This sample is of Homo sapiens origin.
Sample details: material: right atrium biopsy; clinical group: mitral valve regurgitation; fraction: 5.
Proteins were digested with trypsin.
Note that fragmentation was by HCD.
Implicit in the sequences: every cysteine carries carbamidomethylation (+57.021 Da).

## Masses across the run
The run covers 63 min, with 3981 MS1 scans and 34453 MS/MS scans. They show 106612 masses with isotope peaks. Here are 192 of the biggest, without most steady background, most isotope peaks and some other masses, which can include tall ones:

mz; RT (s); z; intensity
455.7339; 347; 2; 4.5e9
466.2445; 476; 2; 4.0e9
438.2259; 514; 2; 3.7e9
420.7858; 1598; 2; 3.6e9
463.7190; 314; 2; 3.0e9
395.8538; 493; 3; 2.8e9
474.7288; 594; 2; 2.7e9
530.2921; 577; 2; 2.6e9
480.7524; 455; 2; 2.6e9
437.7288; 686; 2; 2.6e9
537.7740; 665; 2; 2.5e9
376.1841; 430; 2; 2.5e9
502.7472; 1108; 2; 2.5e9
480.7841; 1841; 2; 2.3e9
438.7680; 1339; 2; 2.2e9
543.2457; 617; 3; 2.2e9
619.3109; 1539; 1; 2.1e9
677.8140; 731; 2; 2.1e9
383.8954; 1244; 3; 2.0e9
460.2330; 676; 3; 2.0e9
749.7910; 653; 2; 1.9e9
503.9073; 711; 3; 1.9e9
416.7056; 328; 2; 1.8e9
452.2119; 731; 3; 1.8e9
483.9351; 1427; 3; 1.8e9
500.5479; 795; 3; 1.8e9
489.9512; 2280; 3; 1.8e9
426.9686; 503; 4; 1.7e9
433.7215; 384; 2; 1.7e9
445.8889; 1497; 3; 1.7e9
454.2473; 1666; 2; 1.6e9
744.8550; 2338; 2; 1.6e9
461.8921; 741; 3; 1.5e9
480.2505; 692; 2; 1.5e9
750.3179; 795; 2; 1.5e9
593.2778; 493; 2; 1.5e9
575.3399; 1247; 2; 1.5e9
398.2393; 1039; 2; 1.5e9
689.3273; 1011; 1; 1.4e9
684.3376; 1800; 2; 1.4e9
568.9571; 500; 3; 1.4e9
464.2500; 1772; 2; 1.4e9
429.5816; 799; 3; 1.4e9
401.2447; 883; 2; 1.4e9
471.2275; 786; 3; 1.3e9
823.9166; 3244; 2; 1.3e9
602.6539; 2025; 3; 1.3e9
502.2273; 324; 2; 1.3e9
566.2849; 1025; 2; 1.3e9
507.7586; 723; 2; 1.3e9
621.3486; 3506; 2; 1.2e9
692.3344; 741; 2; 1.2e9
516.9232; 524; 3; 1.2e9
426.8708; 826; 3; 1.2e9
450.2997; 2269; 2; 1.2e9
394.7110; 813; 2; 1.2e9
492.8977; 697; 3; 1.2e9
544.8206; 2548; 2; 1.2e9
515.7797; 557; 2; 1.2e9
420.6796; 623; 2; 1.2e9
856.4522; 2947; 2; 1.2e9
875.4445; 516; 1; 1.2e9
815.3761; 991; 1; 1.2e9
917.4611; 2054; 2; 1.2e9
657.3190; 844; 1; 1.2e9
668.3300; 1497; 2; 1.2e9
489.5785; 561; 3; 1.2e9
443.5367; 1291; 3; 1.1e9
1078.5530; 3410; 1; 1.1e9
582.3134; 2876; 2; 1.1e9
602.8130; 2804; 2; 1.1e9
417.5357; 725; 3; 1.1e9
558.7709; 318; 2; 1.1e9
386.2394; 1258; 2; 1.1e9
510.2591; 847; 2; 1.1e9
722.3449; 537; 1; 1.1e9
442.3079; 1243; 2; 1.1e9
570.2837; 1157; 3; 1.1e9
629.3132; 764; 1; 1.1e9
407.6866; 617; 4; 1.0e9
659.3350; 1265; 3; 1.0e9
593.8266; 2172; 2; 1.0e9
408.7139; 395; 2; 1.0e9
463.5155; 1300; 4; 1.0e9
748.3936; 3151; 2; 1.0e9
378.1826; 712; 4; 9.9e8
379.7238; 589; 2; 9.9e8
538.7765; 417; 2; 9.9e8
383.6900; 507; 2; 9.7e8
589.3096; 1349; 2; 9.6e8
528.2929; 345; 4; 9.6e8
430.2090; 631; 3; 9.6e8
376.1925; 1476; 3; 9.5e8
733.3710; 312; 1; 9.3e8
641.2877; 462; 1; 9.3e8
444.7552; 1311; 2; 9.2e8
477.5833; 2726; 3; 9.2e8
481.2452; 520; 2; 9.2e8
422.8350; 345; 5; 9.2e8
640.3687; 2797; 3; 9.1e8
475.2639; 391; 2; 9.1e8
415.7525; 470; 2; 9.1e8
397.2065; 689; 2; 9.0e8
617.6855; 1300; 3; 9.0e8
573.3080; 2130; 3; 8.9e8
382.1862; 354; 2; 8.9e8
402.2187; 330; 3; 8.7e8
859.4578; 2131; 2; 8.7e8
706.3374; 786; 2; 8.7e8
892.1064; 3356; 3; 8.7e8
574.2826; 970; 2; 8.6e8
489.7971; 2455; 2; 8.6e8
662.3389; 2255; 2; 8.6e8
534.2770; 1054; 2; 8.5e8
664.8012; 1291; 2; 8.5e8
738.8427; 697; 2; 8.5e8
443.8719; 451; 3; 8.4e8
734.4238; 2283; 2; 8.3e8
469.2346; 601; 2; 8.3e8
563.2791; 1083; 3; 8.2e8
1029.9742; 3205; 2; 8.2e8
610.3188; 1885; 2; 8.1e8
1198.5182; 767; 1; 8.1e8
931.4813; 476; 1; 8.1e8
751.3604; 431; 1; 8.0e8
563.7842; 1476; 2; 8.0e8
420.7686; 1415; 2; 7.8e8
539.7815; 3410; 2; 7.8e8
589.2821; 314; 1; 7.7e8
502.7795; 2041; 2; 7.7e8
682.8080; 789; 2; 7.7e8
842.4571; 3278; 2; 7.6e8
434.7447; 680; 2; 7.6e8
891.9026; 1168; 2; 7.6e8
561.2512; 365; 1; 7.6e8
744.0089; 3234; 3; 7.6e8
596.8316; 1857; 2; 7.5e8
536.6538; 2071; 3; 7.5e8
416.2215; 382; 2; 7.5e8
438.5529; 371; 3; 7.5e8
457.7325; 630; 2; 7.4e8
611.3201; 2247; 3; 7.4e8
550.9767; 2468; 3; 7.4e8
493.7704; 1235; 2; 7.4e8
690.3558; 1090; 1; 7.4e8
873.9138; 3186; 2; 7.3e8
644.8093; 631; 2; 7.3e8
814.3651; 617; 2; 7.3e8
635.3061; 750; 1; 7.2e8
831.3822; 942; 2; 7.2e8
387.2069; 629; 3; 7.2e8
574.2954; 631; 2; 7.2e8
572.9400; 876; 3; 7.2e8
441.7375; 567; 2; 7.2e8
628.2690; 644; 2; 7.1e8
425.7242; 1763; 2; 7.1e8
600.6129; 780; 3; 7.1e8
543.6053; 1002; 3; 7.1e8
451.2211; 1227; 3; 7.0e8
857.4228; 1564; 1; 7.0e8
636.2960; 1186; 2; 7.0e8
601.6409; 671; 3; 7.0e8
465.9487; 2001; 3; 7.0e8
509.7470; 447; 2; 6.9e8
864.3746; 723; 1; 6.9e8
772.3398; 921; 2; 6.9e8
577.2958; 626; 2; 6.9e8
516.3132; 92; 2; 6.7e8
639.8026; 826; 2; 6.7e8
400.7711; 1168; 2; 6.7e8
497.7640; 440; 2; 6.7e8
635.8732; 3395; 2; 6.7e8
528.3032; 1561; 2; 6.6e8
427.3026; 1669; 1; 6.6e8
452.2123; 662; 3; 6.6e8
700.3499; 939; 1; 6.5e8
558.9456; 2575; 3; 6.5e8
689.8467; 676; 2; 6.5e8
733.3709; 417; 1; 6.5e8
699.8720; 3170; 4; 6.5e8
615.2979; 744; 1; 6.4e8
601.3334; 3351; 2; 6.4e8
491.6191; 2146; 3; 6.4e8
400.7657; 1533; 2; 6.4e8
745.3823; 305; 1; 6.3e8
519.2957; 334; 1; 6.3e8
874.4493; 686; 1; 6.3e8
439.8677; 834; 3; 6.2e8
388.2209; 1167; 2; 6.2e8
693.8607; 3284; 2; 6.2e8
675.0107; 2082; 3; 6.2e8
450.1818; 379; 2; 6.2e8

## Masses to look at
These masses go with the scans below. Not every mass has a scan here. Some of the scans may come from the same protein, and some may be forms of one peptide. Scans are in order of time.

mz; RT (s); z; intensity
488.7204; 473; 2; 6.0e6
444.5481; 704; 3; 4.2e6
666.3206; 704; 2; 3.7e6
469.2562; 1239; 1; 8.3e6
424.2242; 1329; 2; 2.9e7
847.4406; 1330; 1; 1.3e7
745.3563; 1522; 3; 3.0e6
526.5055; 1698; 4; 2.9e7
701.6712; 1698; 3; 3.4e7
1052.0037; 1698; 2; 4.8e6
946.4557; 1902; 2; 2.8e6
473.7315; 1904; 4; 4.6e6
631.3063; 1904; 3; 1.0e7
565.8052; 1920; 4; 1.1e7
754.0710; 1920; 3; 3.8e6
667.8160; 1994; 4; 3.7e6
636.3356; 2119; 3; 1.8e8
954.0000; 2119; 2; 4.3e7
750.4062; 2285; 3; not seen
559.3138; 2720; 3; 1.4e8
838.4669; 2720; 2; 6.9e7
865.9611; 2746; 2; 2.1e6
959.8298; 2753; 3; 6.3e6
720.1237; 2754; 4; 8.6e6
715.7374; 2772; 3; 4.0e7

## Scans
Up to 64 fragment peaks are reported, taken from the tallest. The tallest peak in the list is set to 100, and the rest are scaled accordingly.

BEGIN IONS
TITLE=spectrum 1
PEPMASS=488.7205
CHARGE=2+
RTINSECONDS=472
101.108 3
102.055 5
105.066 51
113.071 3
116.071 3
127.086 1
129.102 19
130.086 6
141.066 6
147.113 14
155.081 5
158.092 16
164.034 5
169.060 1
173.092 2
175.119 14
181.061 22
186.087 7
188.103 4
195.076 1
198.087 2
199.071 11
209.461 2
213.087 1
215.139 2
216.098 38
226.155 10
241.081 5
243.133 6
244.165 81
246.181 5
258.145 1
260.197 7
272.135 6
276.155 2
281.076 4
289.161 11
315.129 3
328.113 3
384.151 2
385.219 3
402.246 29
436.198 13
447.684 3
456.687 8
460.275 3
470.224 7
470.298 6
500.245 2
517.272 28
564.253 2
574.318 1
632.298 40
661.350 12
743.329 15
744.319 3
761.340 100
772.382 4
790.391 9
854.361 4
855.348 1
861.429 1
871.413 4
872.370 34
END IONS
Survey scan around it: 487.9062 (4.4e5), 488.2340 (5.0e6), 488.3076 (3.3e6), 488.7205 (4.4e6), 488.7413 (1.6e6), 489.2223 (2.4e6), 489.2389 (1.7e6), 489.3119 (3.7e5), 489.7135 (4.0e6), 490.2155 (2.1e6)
Peak labels: y1 +R at 175.119 | y2 +N at 289.161 | y3 +L at 402.246 | y4 +D at 517.272 | y5 +D at 632.298 | y6 +E at 761.340 | b2 +SQ at 216.098 | y1-NH3 at 158.092 | y2-NH3 at 272.135 | y3-NH3 at 385.219 | y4-NH3 at 500.245 | y6-H2O at 743.329 | y6-NH3 at 744.319 | y7-NH3 at 872.370 | y7-H2O^2 at 436.198 | b2-H2O at 198.087 | b2-NH3 at 199.071 | b3-NH3 at 328.113 | a2 at 188.103 | Imm-E at 102.055
Peptide candidates: {"SQEDDLNR": 0.99}
Source protein: Epidermal growth factor receptor substrate 15-like 1 (EPS15L1, Q9UBC2)

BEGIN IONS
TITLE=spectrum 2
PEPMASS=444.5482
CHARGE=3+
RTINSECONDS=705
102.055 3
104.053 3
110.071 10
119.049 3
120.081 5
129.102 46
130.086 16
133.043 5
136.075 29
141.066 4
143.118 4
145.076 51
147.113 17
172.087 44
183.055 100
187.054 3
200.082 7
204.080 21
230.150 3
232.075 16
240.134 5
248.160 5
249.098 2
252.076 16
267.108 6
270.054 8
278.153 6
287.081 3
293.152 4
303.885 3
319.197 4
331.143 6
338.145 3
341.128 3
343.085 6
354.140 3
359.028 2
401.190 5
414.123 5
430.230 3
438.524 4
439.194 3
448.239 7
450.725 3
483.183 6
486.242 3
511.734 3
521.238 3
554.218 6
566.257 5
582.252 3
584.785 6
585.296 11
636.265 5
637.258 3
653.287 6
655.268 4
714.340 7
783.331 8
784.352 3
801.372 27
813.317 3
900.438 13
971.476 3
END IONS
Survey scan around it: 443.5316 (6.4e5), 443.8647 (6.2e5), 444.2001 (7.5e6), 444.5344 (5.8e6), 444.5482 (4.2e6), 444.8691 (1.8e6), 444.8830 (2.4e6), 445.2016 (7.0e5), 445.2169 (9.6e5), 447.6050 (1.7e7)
Peak labels: y1 +K at 147.113 | y2 +M at 278.153 | y4 +NE at 521.238 | y5 +D at 636.265 | y6 +F at 783.331 | y9^2 +KEK at 584.785 | y1-H2O at 129.102 | y1-NH3 at 130.086 | y8-H2O^2 at 511.734 | Imm-E at 102.055 | Imm-M at 104.053 | Imm-F at 120.081 | Imm-Y at 136.075
Peptide candidates: {"YKEKFDNEMK": 0.99}
Source protein: Nebulette (NEBL, O76041)

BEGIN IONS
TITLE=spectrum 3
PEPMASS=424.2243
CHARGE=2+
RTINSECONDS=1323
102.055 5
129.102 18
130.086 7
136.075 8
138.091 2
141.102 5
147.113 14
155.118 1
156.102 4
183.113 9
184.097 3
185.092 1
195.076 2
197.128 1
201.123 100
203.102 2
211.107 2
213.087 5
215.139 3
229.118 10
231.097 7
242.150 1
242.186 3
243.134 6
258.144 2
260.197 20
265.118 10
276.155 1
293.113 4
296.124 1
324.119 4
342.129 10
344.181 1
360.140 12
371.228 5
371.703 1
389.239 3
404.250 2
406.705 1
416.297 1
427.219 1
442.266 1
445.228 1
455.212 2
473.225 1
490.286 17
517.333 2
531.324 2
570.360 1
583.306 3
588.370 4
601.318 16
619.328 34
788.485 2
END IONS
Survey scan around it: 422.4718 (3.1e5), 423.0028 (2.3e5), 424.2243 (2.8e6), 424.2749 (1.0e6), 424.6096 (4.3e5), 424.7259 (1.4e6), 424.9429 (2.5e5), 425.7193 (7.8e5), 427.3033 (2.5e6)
Peak labels: y1 +K at 147.113 | y2 +I at 260.197 | y3 +E at 389.239 | y4 +T at 490.286 | y5 +E at 619.328 | b2 +DL at 229.118 | y1-H2O at 129.102 | y1-NH3 at 130.086 | y2-H2O at 242.186 | y3-H2O at 371.228 | y5-H2O at 601.318 | b2-H2O at 211.107 | a2 at 201.123 | int(ET-CO) at 203.102 | int(ET-H2O) at 213.087 | int(LE-CO) at 215.139 | int(ET) at 231.097 | int(LE) at 243.134 | int(ETE-H2O) at 342.129 | int(LET) at 344.181 | int(ETE) at 360.140 | int(LETE) at 473.225 | Imm-E at 102.055
Peptide candidates: {"DLETEIK": 0.95}
Source protein: Nebulette (NEBL, O76041) (or a close relative)

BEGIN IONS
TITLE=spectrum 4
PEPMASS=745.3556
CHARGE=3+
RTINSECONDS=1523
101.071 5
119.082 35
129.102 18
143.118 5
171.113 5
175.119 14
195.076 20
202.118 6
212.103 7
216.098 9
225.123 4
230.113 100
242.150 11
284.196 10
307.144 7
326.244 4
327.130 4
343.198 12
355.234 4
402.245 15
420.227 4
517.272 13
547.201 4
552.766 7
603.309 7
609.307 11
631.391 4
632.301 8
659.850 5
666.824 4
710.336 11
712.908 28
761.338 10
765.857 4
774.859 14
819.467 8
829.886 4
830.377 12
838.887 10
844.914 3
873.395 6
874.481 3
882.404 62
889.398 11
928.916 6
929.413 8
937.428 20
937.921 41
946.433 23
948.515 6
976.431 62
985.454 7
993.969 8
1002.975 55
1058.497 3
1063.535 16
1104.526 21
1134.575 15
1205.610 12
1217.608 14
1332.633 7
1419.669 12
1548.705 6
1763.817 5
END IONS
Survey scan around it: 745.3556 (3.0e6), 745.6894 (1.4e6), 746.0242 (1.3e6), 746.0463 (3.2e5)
Compared with scan 1, the neutral mass is about 1257.62 Da heavier. Shared peaks include scan 1's y1, y3, y4, y5 and y6.
Peak labels: y1 +R at 175.119 | y3 +LN at 402.245 | y4 +D at 517.272 | y5 +D at 632.301 | y6 +E at 761.338 | y7 +Q at 889.398 | y8 +S at 976.431 | y9 +K at 1104.526 | y9^2 at 552.766 | y10 +L at 1217.608 | y10^2 at 609.307 | y11 +D at 1332.633 | y11^2 at 666.824 | y12 +S at 1419.669 | y12^2 at 710.336 | y13 +E at 1548.705 | y13^2 at 774.859 | y14^2 +Q at 838.887 | y15^2 +S at 882.404 | y16^2 +Q at 946.433 | y17^2 +I at 1002.975 | b2 +TQ at 230.113 | b3 +I at 343.198 | y13-H2O^2 at 765.857 | y14-H2O^2 at 829.886 | y14-NH3^2 at 830.377 | y15-H2O^2 at 873.395 | y16-H2O^2 at 937.428 | y16-NH3^2 at 937.921 | y17-H2O^2 at 993.969 | y18-NH3^2 at 1058.497 | b2-H2O at 212.103 | a2 at 202.118 | int(QS) at 216.098 | int(QI) at 242.150 | Imm-Q at 101.071
Peptide candidates: {"TQIQSQESDLKSQEDDLNR": 0.99}
Source protein: Epidermal growth factor receptor substrate 15-like 1 (EPS15L1, Q9UBC2)

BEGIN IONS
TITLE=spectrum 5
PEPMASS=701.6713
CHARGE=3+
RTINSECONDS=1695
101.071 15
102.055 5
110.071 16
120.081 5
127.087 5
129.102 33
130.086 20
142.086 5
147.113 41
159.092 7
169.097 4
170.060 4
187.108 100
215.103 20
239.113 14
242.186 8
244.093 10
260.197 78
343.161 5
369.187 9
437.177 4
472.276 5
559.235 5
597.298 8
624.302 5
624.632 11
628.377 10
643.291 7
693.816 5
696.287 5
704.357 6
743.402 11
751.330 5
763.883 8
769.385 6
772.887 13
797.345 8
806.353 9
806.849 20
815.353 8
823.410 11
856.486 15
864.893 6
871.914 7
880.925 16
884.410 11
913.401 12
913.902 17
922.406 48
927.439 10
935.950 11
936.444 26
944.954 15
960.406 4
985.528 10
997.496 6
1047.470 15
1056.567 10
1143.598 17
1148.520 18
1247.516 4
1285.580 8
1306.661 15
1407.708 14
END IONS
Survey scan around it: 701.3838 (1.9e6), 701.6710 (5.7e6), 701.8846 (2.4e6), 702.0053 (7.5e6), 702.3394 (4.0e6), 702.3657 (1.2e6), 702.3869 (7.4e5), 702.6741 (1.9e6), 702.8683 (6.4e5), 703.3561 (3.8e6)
Peak labels: y1 +K at 147.113 | y2 +I at 260.197 | y4 +PD at 472.276 | y5 +R at 628.377 | y6 +D at 743.402 | y7 +L at 856.486 | y8 +E at 985.528 | y9 +A at 1056.567 | y10 +S at 1143.598 | y11 +Y at 1306.661 | y12 +T at 1407.708 | y12^2 at 704.357 | y13^2 +H at 772.887 | y14^2 +T at 823.410 | y15^2 +D at 880.925 | y16^2 +Q at 944.954 | b2 +DV at 215.103 | b3 +Q at 343.161 | b5 +DT at 559.235 | b6 +H at 696.287 | b7 +T at 797.345 | b8 +Y at 960.406 | b11 +SAE at 1247.516 | b15^2 at 864.893 | b16^2 +D at 922.406 | y1-H2O at 129.102 | y1-NH3 at 130.086 | y2-H2O at 242.186 | y13-H2O^2 at 763.883 | y15-H2O^2 at 871.914 | y16-H2O^2 at 935.950 | y16-NH3^2 at 936.444 | b16-H2O^2 at 913.401 | b16-NH3^2 at 913.902 | a2 at 187.108 | int(TH) at 239.113 | int(QD) at 244.093 | int(DRP) at 369.187 | Imm-Q at 101.071 | Imm-E at 102.055 | Imm-H at 110.071
Peptide candidates: {"DVQDTHTYSAELDRPDIK": 0.99}
Source protein: Nebulette (NEBL, O76041)

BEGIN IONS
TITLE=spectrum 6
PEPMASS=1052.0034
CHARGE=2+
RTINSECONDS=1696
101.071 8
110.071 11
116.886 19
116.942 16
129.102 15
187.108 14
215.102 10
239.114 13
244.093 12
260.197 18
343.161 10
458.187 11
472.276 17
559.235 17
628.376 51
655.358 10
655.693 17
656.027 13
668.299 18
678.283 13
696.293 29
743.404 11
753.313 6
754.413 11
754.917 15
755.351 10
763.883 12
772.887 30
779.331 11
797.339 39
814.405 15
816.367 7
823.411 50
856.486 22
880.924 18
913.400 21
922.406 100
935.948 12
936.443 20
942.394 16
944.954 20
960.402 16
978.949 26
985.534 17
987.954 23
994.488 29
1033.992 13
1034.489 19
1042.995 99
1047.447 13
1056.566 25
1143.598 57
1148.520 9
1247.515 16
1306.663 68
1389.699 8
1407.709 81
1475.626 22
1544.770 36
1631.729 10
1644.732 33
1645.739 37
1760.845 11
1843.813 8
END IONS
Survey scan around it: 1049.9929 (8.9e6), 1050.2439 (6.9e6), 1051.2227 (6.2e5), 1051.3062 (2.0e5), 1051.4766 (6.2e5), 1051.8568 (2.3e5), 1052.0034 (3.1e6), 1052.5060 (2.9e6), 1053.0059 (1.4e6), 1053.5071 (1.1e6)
The same neutral mass as scan 5, at another charge and at about the same time. Shared peaks include that scan's y9, y10, y11, y12, y13^2, y14^2, y15^2 and y16^2.
Peak labels: y2 +IK at 260.197 | y4 +PD at 472.276 | y5 +R at 628.376 | y6 +D at 743.404 | y7 +L at 856.486 | y8 +E at 985.534 | y9 +A at 1056.566 | y10 +S at 1143.598 | y11 +Y at 1306.663 | y12 +T at 1407.709 | y13 +H at 1544.770 | y13^2 at 772.887 | y14^2 +T at 823.411 | y15 +D at 1760.845 | y15^2 at 880.924 | y16^2 +Q at 944.954 | y17^2 +V at 994.488 | b2 +DV at 215.102 | b3 +Q at 343.161 | b4 +D at 458.187 | b5 +T at 559.235 | b6 +H at 696.293 | b7 +T at 797.339 | b8 +Y at 960.402 | b11 +SAE at 1247.515 | b13 +LD at 1475.626 | b14 +R at 1631.729 | b14^2 at 816.367 | b16 +PD at 1843.813 | b16^2 at 922.406 | b17^2 +I at 978.949 | y1-H2O at 129.102 | y12-H2O at 1389.699 | y13-H2O^2 at 763.883 | y14-H2O^2 at 814.405 | y16-H2O^2 at 935.948 | y16-NH3^2 at 936.443 | b6-H2O at 678.283 | b7-H2O at 779.331 | b8-H2O at 942.394 | b16-H2O^2 at 913.400 | a2 at 187.108 | a6 at 668.299 | p-H2O^2 at 1042.995 | int(TH) at 239.114 | int(QD) at 244.093 | Imm-Q at 101.071 | Imm-H at 110.071
Peptide candidates: {"DVQDTHTYSAELDRPDIK": 0.99}
Source protein: Nebulette (NEBL, O76041)

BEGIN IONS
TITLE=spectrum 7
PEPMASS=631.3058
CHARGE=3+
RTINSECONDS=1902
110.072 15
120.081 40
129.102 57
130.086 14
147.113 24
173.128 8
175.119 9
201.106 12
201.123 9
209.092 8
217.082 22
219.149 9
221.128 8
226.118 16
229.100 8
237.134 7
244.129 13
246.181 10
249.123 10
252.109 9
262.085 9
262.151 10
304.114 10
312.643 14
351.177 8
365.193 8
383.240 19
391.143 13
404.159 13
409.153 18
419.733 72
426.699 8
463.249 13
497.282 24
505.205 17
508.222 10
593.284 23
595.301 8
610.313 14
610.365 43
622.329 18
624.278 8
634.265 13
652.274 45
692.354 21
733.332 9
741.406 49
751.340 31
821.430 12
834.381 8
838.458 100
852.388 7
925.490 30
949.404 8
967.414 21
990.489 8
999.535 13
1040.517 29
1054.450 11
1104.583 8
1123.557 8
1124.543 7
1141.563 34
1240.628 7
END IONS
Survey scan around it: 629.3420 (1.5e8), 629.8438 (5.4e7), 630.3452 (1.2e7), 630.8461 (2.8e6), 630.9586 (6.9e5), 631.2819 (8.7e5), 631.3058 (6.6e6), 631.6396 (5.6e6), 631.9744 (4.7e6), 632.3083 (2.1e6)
Peak labels: y1 +K at 147.113 | y2 +V at 246.181 | y3 +H at 383.240 | y4 +N at 497.282 | y5 +L at 610.365 | y6 +M at 741.406 | y7 +P at 838.458 | y7^2 at 419.733 | y8 +S at 925.490 | y8^2 at 463.249 | y9 +D at 1040.517 | y10 +T at 1141.563 | y11 +V at 1240.628 | b2 +DK at 244.129 | b3 +C at 404.159 | b4 +T at 505.205 | b5 +F at 652.274 | b6 +V at 751.340 | b7 +T at 852.388 | b7^2 at 426.699 | b8 +D at 967.414 | b9 +S at 1054.450 | y1-H2O at 129.102 | y1-NH3 at 130.086 | y7-NH3 at 821.430 | y10-H2O at 1123.557 | y10-NH3 at 1124.543 | b2-H2O at 226.118 | b5-H2O at 634.265 | b6-H2O at 733.332 | b7-H2O at 834.381 | b8-H2O at 949.404 | a5 at 624.278 | int(VT-CO) at 173.128 | int(PM-CO) at 201.106 | int(VT) at 201.123 | int(TD) at 217.082 | int(TF-CO) at 221.128 | int(PM) at 229.100 | int(HV) at 237.134 | int(TF) at 249.123 | int(NH) at 252.109 | int(CT) at 262.085 | int(TDS) at 304.114 | int(NHV) at 351.177 | int(LNH) at 365.193 | int(CTF-H2O) at 391.143 | int(CTF) at 409.153 | int(CTFV) at 508.222 | int(PMLNH) at 593.284 | int(PMLNHV) at 692.354 | Imm-H at 110.072 | Imm-F at 120.081
Peptide candidates: {"DKCTFVTDSPMLNHVK": 0.99}
Source protein: Nebulette (NEBL, O76041)

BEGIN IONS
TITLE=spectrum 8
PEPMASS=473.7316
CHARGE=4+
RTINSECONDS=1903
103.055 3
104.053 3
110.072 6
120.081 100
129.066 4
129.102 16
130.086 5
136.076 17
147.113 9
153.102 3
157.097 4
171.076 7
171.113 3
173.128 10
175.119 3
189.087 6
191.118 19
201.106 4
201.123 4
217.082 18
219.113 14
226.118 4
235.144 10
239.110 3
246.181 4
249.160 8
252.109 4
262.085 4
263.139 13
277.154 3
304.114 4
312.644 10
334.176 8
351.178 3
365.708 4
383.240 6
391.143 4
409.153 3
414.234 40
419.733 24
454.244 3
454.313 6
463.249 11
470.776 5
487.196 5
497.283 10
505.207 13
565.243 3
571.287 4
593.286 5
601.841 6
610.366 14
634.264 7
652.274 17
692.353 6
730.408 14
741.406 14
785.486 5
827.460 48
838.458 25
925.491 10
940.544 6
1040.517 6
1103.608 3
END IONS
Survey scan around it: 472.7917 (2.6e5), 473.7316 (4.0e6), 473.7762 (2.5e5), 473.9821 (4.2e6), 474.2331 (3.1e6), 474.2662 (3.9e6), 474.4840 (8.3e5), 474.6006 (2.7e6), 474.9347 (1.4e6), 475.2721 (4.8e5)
The same neutral mass as scan 7, at another charge and at about the same time. Shared peaks include scan 7's y4, y5, y6, y7, y7^2, y8, y8^2 and y9.
Peak labels: y1 +K at 147.113 | y2 +V at 246.181 | y3 +H at 383.240 | y4 +N at 497.283 | y5 +L at 610.366 | y6 +M at 741.406 | y7 +P at 838.458 | y7^2 at 419.733 | y8 +S at 925.491 | y8^2 at 463.249 | y9 +D at 1040.517 | y10^2 +T at 571.287 | b4 at 505.207 | b5 +F at 652.274 | y1-H2O at 129.102 | y1-NH3 at 130.086 | y8-H2O^2 at 454.244 | b2-H2O at 226.118 | b4-H2O at 487.196 | b5-H2O at 634.264 | int(VT-CO) at 173.128 | int(TD-CO) at 189.087 | int(VT) at 201.123 | int(TD) at 217.082 | int(NH) at 252.109 | int(CT) at 262.085 | int(TDS) at 304.114 | int(NHV) at 351.178 | int(CTF-H2O) at 391.143 | int(CTF) at 409.153 | int(PMLNH) at 593.286 | int(PMLNHV) at 692.353 | Imm-M at 104.053 | Imm-H at 110.072 | Imm-F at 120.081
Peptide candidates: {"DKCTFVTDSPMLNHVK": 0.99}
Source protein: Nebulette (NEBL, O76041)
Likely co-fragmented peptide: FAVYLPPKAETGK, 3+, precursor 474.27. Ions: b2 at 219.113 | y7 at 730.408 | y8 at 827.460 | y9 at 940.544 | y10 at 1103.608

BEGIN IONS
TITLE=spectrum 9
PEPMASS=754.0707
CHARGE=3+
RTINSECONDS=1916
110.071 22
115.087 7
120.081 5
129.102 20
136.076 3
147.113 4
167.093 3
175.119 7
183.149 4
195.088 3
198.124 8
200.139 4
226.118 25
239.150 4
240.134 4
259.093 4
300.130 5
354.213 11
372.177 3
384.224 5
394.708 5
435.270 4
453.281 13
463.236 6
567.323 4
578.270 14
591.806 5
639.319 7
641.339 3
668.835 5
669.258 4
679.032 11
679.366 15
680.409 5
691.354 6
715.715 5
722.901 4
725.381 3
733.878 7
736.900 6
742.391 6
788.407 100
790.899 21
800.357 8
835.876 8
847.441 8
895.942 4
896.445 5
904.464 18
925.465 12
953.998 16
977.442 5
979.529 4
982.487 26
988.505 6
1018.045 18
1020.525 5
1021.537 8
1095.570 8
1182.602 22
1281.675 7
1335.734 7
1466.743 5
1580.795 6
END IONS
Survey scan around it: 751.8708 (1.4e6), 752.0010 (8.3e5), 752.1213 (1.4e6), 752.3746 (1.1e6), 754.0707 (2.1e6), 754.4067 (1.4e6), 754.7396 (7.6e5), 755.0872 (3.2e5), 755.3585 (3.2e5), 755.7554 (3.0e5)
Peak labels: y1 +R at 175.119 | y6 at 578.270 | y7 +I at 691.354 | y8 +P at 788.407 | y8^2 at 394.708 | y9 +H at 925.465 | y9^2 at 463.236 | y10 +G at 982.487 | y11 +L at 1095.570 | y12 +S at 1182.602 | y12^2 at 591.806 | y13 +V at 1281.675 | y13^2 at 641.339 | y16 +GGA at 1466.743 | y16^2 at 733.878 | y17 +N at 1580.795 | y17^2 at 790.899 | y18^2 +I at 847.441 | y19^2 +N at 904.464 | y20^2 +V at 953.998 | y21^2 +K at 1018.045 | y21^3 at 679.032 | b2 +PQ at 226.118 | b3 +K at 354.213 | b4 +V at 453.281 | b5 +N at 567.323 | b6 +I at 680.409 | b10 at 979.529 | b14 at 1335.734 | b15^2 +H at 736.900 | y19-NH3^2 at 895.942 | b4-H2O at 435.270 | a2 at 198.124 | int(GH-CO) at 167.093 | int(GH) at 195.088 | int(NGGA) at 300.130 | Imm-H at 110.071 | y21^3 13C at 679.366 | y19-NH3^2 13C at 896.445
Peptide candidates: {"PQKVNINGGAVSLGHPIGMSGAR": 0.99}
Source protein: Acetyl-CoA acetyltransferase, mitochondrial (ACAT1, P24752)

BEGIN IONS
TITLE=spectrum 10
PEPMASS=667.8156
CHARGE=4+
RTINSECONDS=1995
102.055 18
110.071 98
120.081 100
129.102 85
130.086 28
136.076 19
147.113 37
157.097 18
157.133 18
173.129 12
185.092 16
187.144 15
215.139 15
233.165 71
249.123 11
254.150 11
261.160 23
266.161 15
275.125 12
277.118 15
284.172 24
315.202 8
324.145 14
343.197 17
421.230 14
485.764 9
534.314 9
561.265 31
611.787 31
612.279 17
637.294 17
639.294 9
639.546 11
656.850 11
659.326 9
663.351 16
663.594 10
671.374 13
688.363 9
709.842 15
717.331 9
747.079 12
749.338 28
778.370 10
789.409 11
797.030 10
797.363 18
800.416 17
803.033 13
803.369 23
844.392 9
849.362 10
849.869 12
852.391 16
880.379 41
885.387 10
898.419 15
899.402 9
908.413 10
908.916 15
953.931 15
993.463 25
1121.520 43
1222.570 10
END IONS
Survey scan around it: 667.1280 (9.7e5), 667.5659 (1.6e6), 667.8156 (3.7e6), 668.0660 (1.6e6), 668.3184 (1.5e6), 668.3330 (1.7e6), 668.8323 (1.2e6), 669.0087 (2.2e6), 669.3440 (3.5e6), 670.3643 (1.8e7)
Peak labels: y1 +K at 147.113 | y2 +H at 284.172 | y3 +H at 421.230 | y4 +L at 534.314 | y5 +H at 671.374 | y6 +E at 800.416 | y8^2 +AV at 485.764 | y12^2 at 709.842 | y13^2 +H at 778.370 | y16^2 +GMY at 953.931 | y20^3 at 803.033 | y21^4 +F at 639.294 | b2 +LF at 261.160 | b14^2 at 849.362 | y1-H2O at 129.102 | y1-NH3 at 130.086 | y2-H2O at 266.161 | a2 at 233.165 | Imm-E at 102.055 | Imm-H at 110.071 | Imm-F at 120.081 | Imm-Y at 136.076 | y21^4 13C at 639.546 | y20^3 13C at 803.369 | b14^2 13C at 849.869
Peptide candidates: {"LFEENKGMYHFDADAVEHLHHK picked at isotope +1": 0.98}
Source protein: Nebulette (NEBL, O76041)

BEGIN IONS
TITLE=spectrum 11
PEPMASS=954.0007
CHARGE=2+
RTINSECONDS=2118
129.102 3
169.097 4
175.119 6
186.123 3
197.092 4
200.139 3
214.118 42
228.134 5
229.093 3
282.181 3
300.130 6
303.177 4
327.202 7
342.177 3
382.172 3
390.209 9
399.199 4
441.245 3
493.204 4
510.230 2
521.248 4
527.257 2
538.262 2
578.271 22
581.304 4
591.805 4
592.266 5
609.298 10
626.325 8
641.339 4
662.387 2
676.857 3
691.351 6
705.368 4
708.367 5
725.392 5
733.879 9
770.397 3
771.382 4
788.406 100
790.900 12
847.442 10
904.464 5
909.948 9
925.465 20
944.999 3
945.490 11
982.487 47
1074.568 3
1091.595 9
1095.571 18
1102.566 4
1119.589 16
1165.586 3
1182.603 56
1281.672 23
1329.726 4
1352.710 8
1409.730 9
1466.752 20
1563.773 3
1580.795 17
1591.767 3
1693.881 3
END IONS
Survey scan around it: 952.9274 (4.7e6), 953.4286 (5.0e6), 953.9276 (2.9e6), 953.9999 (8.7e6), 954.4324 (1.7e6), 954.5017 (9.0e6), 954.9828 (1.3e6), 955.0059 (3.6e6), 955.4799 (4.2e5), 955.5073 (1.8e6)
Against scan 9, the neutral mass is about 353.20 Da lighter. Recurring here: that scan's y13, y13^2, y16, y16^2, y17, y17^2, y18^2 and y19^2. Moved by the same mass: scan 9's b5 to 214.118 (b2 here), b6 to 327.202 (b3 here), b10 to 626.325 (b7 here).
Peak labels: y1 +R at 175.119 | y3 +GA at 303.177 | y4 +S at 390.209 | y5 +M at 521.248 | y6 +G at 578.271 | y7 +I at 691.351 | y8 +P at 788.406 | y9 +H at 925.465 | y10 +G at 982.487 | y11 +L at 1095.571 | y12 +S at 1182.603 | y12^2 at 591.805 | y13 +V at 1281.672 | y13^2 at 641.339 | y14 +A at 1352.710 | y14^2 at 676.857 | y15 +G at 1409.730 | y15^2 at 705.368 | y16 +G at 1466.752 | y16^2 at 733.879 | y17 +N at 1580.795 | y17^2 at 790.900 | y18 +I at 1693.881 | y18^2 at 847.442 | y19^2 +N at 904.464 | b2 +VN at 214.118 | b3 +I at 327.202 | b4 +N at 441.245 | b7 +GGA at 626.325 | b8 +V at 725.392 | b12 at 1119.589 | b14 +PI at 1329.726 | y8-H2O at 770.397 | y8-NH3 at 771.382 | y12-NH3 at 1165.586 | y17-NH3 at 1563.773 | b2-NH3 at 197.092 | b6-NH3 at 538.262 | b7-NH3 at 609.298 | b8-NH3 at 708.367 | b12-NH3 at 1102.566 | a2 at 186.123 | a12 at 1091.595 | p-H2O^2 at 944.999 | p-NH3^2 at 945.490 | int(NI-CO) at 200.139 | int(NI) at 228.134 | int(NGG) at 229.093 | int(NGGA) at 300.130 | int(NIN) at 342.177 | int(NING) at 399.199
Peptide candidates: {"VNINGGAVSLGHPIGMSGAR": 0.99}
Source protein: Acetyl-CoA acetyltransferase, mitochondrial (ACAT1, P24752)

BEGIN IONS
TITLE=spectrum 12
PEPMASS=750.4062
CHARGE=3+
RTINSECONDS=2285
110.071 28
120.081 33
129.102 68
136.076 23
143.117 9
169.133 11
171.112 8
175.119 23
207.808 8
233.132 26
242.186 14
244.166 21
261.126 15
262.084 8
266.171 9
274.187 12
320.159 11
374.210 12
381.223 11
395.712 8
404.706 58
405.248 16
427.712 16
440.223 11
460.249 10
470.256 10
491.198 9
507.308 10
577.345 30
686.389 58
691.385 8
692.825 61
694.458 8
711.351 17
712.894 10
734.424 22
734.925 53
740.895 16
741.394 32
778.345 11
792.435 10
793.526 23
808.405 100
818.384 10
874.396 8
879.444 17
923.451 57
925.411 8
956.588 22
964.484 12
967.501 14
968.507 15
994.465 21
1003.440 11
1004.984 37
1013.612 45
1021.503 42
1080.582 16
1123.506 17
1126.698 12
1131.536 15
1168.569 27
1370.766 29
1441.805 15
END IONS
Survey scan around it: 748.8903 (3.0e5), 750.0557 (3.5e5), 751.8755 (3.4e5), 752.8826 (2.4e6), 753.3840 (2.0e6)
Peak labels: y1 +R at 175.119 | y2 +V at 274.187 | y4 +GE at 460.249 | y7 +GGH at 711.351 | y8 +P at 808.405 | y8^2 at 404.706 | y9 +A at 879.444 | y9^2 at 440.223 | y10 +D at 994.465 | y11 +E at 1123.506 | b6 at 694.458 | b7 +V at 793.526 | b8 +Y at 956.588 | b9 +G at 1013.612 | b9^2 at 507.308 | b10 +L at 1126.698 | b12 +ED at 1370.766 | b13 +A at 1441.805 | b13-NH3^2 at 712.894 | int(VYG) at 320.159 | Imm-H at 110.071 | Imm-Y at 136.076
Peptide candidates: {"IIRPLTVYGLEDAPGGHGEVR": 0.99}
Source protein: Acyl-CoA dehydrogenase family member 10 (ACAD10, Q6JQN1)

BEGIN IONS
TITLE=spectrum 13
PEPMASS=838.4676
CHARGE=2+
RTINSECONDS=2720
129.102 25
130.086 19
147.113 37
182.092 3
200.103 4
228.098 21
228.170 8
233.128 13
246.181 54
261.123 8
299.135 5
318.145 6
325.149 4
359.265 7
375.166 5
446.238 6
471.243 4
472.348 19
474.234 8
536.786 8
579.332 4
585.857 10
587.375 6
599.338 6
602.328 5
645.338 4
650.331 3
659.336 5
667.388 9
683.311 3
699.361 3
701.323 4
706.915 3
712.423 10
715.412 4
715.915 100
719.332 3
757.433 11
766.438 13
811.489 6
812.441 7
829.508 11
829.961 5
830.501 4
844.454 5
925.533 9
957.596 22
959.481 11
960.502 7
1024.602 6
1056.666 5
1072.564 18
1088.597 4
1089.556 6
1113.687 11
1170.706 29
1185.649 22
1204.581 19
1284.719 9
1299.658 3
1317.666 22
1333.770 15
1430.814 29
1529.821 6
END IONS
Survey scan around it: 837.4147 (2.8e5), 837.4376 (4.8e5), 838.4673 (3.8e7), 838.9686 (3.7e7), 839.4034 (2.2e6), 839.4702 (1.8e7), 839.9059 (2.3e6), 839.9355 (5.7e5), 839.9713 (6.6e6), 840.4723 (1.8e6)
Peak labels: y1 +K at 147.113 | y2 +V at 246.181 | y3 +I at 359.265 | y4 +L at 472.348 | y5 +D at 587.375 | y7 +LE at 829.508 | y8 +K at 957.596 | y9 +V at 1056.666 | y10 +G at 1113.687 | y11 +G at 1170.706 | y11^2 at 585.857 | y12 +Y at 1333.770 | y12^2 at 667.388 | y13 +P at 1430.814 | y13^2 at 715.915 | y14^2 +T at 766.438 | b8 at 719.332 | b11 +KLE at 1089.556 | b12 +D at 1204.581 | b13 +L at 1317.666 | b13^2 at 659.336 | b15 +IV at 1529.821 | y1-H2O at 129.102 | y1-NH3 at 130.086 | y2-H2O at 228.170 | y7-H2O at 811.489 | y13-H2O^2 at 706.915 | y14-H2O^2 at 757.433 | b3-H2O at 228.098 | b4-H2O at 325.149 | b8-H2O at 701.323 | b13-H2O at 1299.658 | b13-H2O^2 at 650.331 | int(PY-CO) at 233.128 | int(PY) at 261.123 | int(PYG) at 318.145 | int(PYGG) at 375.166 | int(LEDL) at 471.243 | int(PYGGV) at 474.234 | int(PYGGVK) at 602.328
Peptide candidates: {"GSTPYGGVKLEDLIVK": 0.99}
Source protein: Acetyl-CoA acetyltransferase, mitochondrial (ACAT1, P24752)

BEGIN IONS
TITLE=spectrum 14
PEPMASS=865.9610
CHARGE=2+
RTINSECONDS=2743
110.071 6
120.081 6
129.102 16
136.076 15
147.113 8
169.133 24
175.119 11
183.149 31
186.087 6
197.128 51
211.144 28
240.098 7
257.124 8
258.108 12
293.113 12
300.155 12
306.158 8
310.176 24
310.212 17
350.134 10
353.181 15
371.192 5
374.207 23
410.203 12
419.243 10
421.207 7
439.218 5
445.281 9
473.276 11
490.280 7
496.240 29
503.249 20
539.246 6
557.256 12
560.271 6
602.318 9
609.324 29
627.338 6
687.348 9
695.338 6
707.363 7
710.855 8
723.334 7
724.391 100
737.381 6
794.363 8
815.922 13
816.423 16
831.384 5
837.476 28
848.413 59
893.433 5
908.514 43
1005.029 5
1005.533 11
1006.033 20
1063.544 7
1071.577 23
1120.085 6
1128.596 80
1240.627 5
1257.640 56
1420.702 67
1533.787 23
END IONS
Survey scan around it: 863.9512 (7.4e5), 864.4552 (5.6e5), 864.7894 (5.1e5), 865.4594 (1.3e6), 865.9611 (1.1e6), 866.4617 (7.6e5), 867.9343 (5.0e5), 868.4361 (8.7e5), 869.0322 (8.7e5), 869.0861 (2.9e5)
Peak labels: nothing assigned
Peptide candidates: unidentified

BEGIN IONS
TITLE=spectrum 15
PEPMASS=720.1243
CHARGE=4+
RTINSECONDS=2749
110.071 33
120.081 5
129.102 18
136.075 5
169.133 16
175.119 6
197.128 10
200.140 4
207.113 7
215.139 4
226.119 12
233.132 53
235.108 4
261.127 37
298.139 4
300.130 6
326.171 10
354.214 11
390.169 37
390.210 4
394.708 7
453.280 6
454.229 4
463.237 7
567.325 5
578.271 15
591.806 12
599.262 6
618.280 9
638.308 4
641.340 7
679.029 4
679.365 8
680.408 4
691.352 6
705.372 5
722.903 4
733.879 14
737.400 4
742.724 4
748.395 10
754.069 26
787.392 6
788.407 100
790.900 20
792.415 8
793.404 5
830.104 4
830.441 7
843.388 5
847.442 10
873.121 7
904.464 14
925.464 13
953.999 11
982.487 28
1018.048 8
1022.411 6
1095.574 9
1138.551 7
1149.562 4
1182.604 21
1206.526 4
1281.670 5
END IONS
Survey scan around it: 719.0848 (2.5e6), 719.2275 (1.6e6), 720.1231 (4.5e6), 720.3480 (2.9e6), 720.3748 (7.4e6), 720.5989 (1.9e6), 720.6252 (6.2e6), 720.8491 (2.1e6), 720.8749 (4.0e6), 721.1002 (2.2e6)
Relative to scan 9, this peptide measures about 617.28 Da heavier. Shared peaks include that scan's y13^2, y16^2, y17^2, y18^2, y19^2, y20^2, y21^2 and y21^3. Shifted by that mass: that scan's b2 to 843.388 (b7 here).
Peak labels: y1 +R at 175.119 | y4 +SGA at 390.210 | y6 +GM at 578.271 | y7 +I at 691.352 | y8 +P at 788.407 | y8^2 at 394.708 | y9 +H at 925.464 | y9^2 at 463.237 | y10 +G at 982.487 | y11 +L at 1095.574 | y12 +S at 1182.604 | y12^2 at 591.806 | y13 +V at 1281.670 | y13^2 at 641.340 | y15^2 +GA at 705.372 | y16^2 +G at 733.879 | y17^2 +N at 790.900 | y18^2 +I at 847.442 | y19^2 +N at 904.464 | y20^2 +V at 953.999 | y21^2 +K at 1018.048 | y21^3 at 679.029 | y23^3 +PQ at 754.069 | y24^3 +D at 792.415 | y26^3 +EI at 873.121 | b2 +M(+15.99)L at 261.127 | b3 +E at 390.169 | b5 +ID at 618.280 | b7 +PQ at 843.388 | y9-H2O^2 at 454.229 | b2-CH4SO at 197.128 | b3-CH4SO at 326.171 | a2 at 233.132 | int(PQ) at 226.119 | int(NGGA) at 300.130 | int(PQK) at 354.214 | int(PQKV) at 453.280 | int(PQKVN) at 567.325 | int(PQKVNI) at 680.408 | Imm-H at 110.071 | y21^3 13C at 679.365
Peptide candidates: {"M(+15.99)LEIDPQKVNINGGAVSLGHPIGMSGAR": 0.99}
Source protein: Acetyl-CoA acetyltransferase, mitochondrial (ACAT1, P24752)

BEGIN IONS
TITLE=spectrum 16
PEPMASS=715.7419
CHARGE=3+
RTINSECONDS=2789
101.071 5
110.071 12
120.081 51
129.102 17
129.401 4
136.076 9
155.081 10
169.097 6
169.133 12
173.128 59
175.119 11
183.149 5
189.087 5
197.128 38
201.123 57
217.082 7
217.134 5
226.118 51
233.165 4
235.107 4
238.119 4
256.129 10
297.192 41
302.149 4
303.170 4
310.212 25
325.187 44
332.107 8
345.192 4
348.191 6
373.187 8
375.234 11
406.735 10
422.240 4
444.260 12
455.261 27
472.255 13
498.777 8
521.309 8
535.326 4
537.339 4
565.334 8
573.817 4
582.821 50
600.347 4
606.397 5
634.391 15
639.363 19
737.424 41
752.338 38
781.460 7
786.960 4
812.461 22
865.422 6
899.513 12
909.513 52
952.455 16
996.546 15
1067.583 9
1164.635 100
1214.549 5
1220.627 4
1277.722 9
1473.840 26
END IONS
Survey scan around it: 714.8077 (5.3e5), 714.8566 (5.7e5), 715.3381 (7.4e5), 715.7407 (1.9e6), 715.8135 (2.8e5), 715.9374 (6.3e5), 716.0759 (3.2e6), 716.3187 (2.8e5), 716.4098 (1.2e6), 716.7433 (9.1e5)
Peak labels: y1 +R at 175.119 | y3 +SL at 375.234 | y7 at 812.461 | y7^2 at 406.735 | y8 +P at 909.513 | y8^2 at 455.261 | y9 +S at 996.546 | y9^2 at 498.777 | y10 +A at 1067.583 | y11 +P at 1164.635 | y11^2 at 582.821 | y12 +L at 1277.722 | y12^2 at 639.363 | y14 +PV at 1473.840 | y14^2 at 737.424 | y15^2 +V at 786.960 | y18^2 +PGA at 899.513 | b2 +TV at 201.123 | b3 +F at 348.191 | y4-H2O at 472.255 | y5-H2O at 600.347 | y11-H2O^2 at 573.817 | a2 at 173.128 | int(PG) at 155.081 | int(PA) at 169.097 | int(VP-CO) at 169.133 | int(VP) at 197.128 | int(PGA) at 226.118 | int(PAS-H2O) at 238.119 | int(PAS) at 256.129 | int(FPG) at 302.149 | int(PVL) at 310.212 | int(PGAV) at 325.187 | int(FPGA) at 373.187 | int(PGAVP) at 422.240 | int(PGAVPV) at 521.309 | int(PVLPAS) at 565.334 | Imm-F at 120.081
Peptide candidates: {"TVFPGAVPVLPASPPPKDSLR": 0.99}
Source protein: Epidermal growth factor receptor substrate 15-like 1 (EPS15L1, Q9UBC2)

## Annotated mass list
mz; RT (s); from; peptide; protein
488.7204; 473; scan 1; SQEDDLNR; EPS15L1
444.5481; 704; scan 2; YKEKFDNEMK; NEBL
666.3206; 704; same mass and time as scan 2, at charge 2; YKEKFDNEMK; NEBL
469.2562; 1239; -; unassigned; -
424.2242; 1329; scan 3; DLETEIK; NEBL (or a close relative)
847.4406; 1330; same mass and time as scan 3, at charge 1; DLETEIK; NEBL (or a close relative)
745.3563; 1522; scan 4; TQIQSQESDLKSQEDDLNR; EPS15L1
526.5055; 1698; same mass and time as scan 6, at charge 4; DVQDTHTYSAELDRPDIK; NEBL
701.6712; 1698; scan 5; DVQDTHTYSAELDRPDIK; NEBL
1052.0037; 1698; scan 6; DVQDTHTYSAELDRPDIK; NEBL
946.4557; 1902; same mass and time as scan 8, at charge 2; DKCTFVTDSPMLNHVK; NEBL
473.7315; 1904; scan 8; DKCTFVTDSPMLNHVK; NEBL
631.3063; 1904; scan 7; DKCTFVTDSPMLNHVK; NEBL
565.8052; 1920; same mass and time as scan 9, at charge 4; PQKVNINGGAVSLGHPIGMSGAR; ACAT1
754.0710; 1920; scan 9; PQKVNINGGAVSLGHPIGMSGAR; ACAT1
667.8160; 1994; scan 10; LFEENKGMYHFDADAVEHLHHK picked at isotope +1; NEBL
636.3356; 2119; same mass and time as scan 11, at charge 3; VNINGGAVSLGHPIGMSGAR; ACAT1
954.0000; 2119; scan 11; VNINGGAVSLGHPIGMSGAR; ACAT1
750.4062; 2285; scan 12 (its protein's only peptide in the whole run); IIRPLTVYGLEDAPGGHGEVR; ACAD10 (rests on one peptide)
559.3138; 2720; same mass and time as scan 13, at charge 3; GSTPYGGVKLEDLIVK; ACAT1
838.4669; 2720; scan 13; GSTPYGGVKLEDLIVK; ACAT1
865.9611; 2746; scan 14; unassigned; -
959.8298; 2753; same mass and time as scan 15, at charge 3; M(+15.99)LEIDPQKVNINGGAVSLGHPIGMSGAR; ACAT1
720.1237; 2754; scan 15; M(+15.99)LEIDPQKVNINGGAVSLGHPIGMSGAR; ACAT1
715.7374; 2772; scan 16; TVFPGAVPVLPASPPPKDSLR; EPS15L1

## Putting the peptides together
- Scans 1, 4 and 16: 3 peptides of Epidermal growth factor receptor substrate 15-like 1 (EPS15L1, Q9UBC2). These scans cover residues 217-237 and 482-500 of its 864 residues.
- Scans 2, 3, 5, 6, 7, 8 and 10: 5 peptides of Nebulette (NEBL, O76041). These scans cover residues 63-78, 166-183, 231-240, 307-328 and 489-495 of its 1014 residues. 1 of the peptides could also come from a close relative.
- Scans 9, 11, 13 and 15: 4 peptides of Acetyl-CoA acetyltransferase, mitochondrial (ACAT1, P24752). These scans cover residues 166-181 and 366-393 of its 427 residues.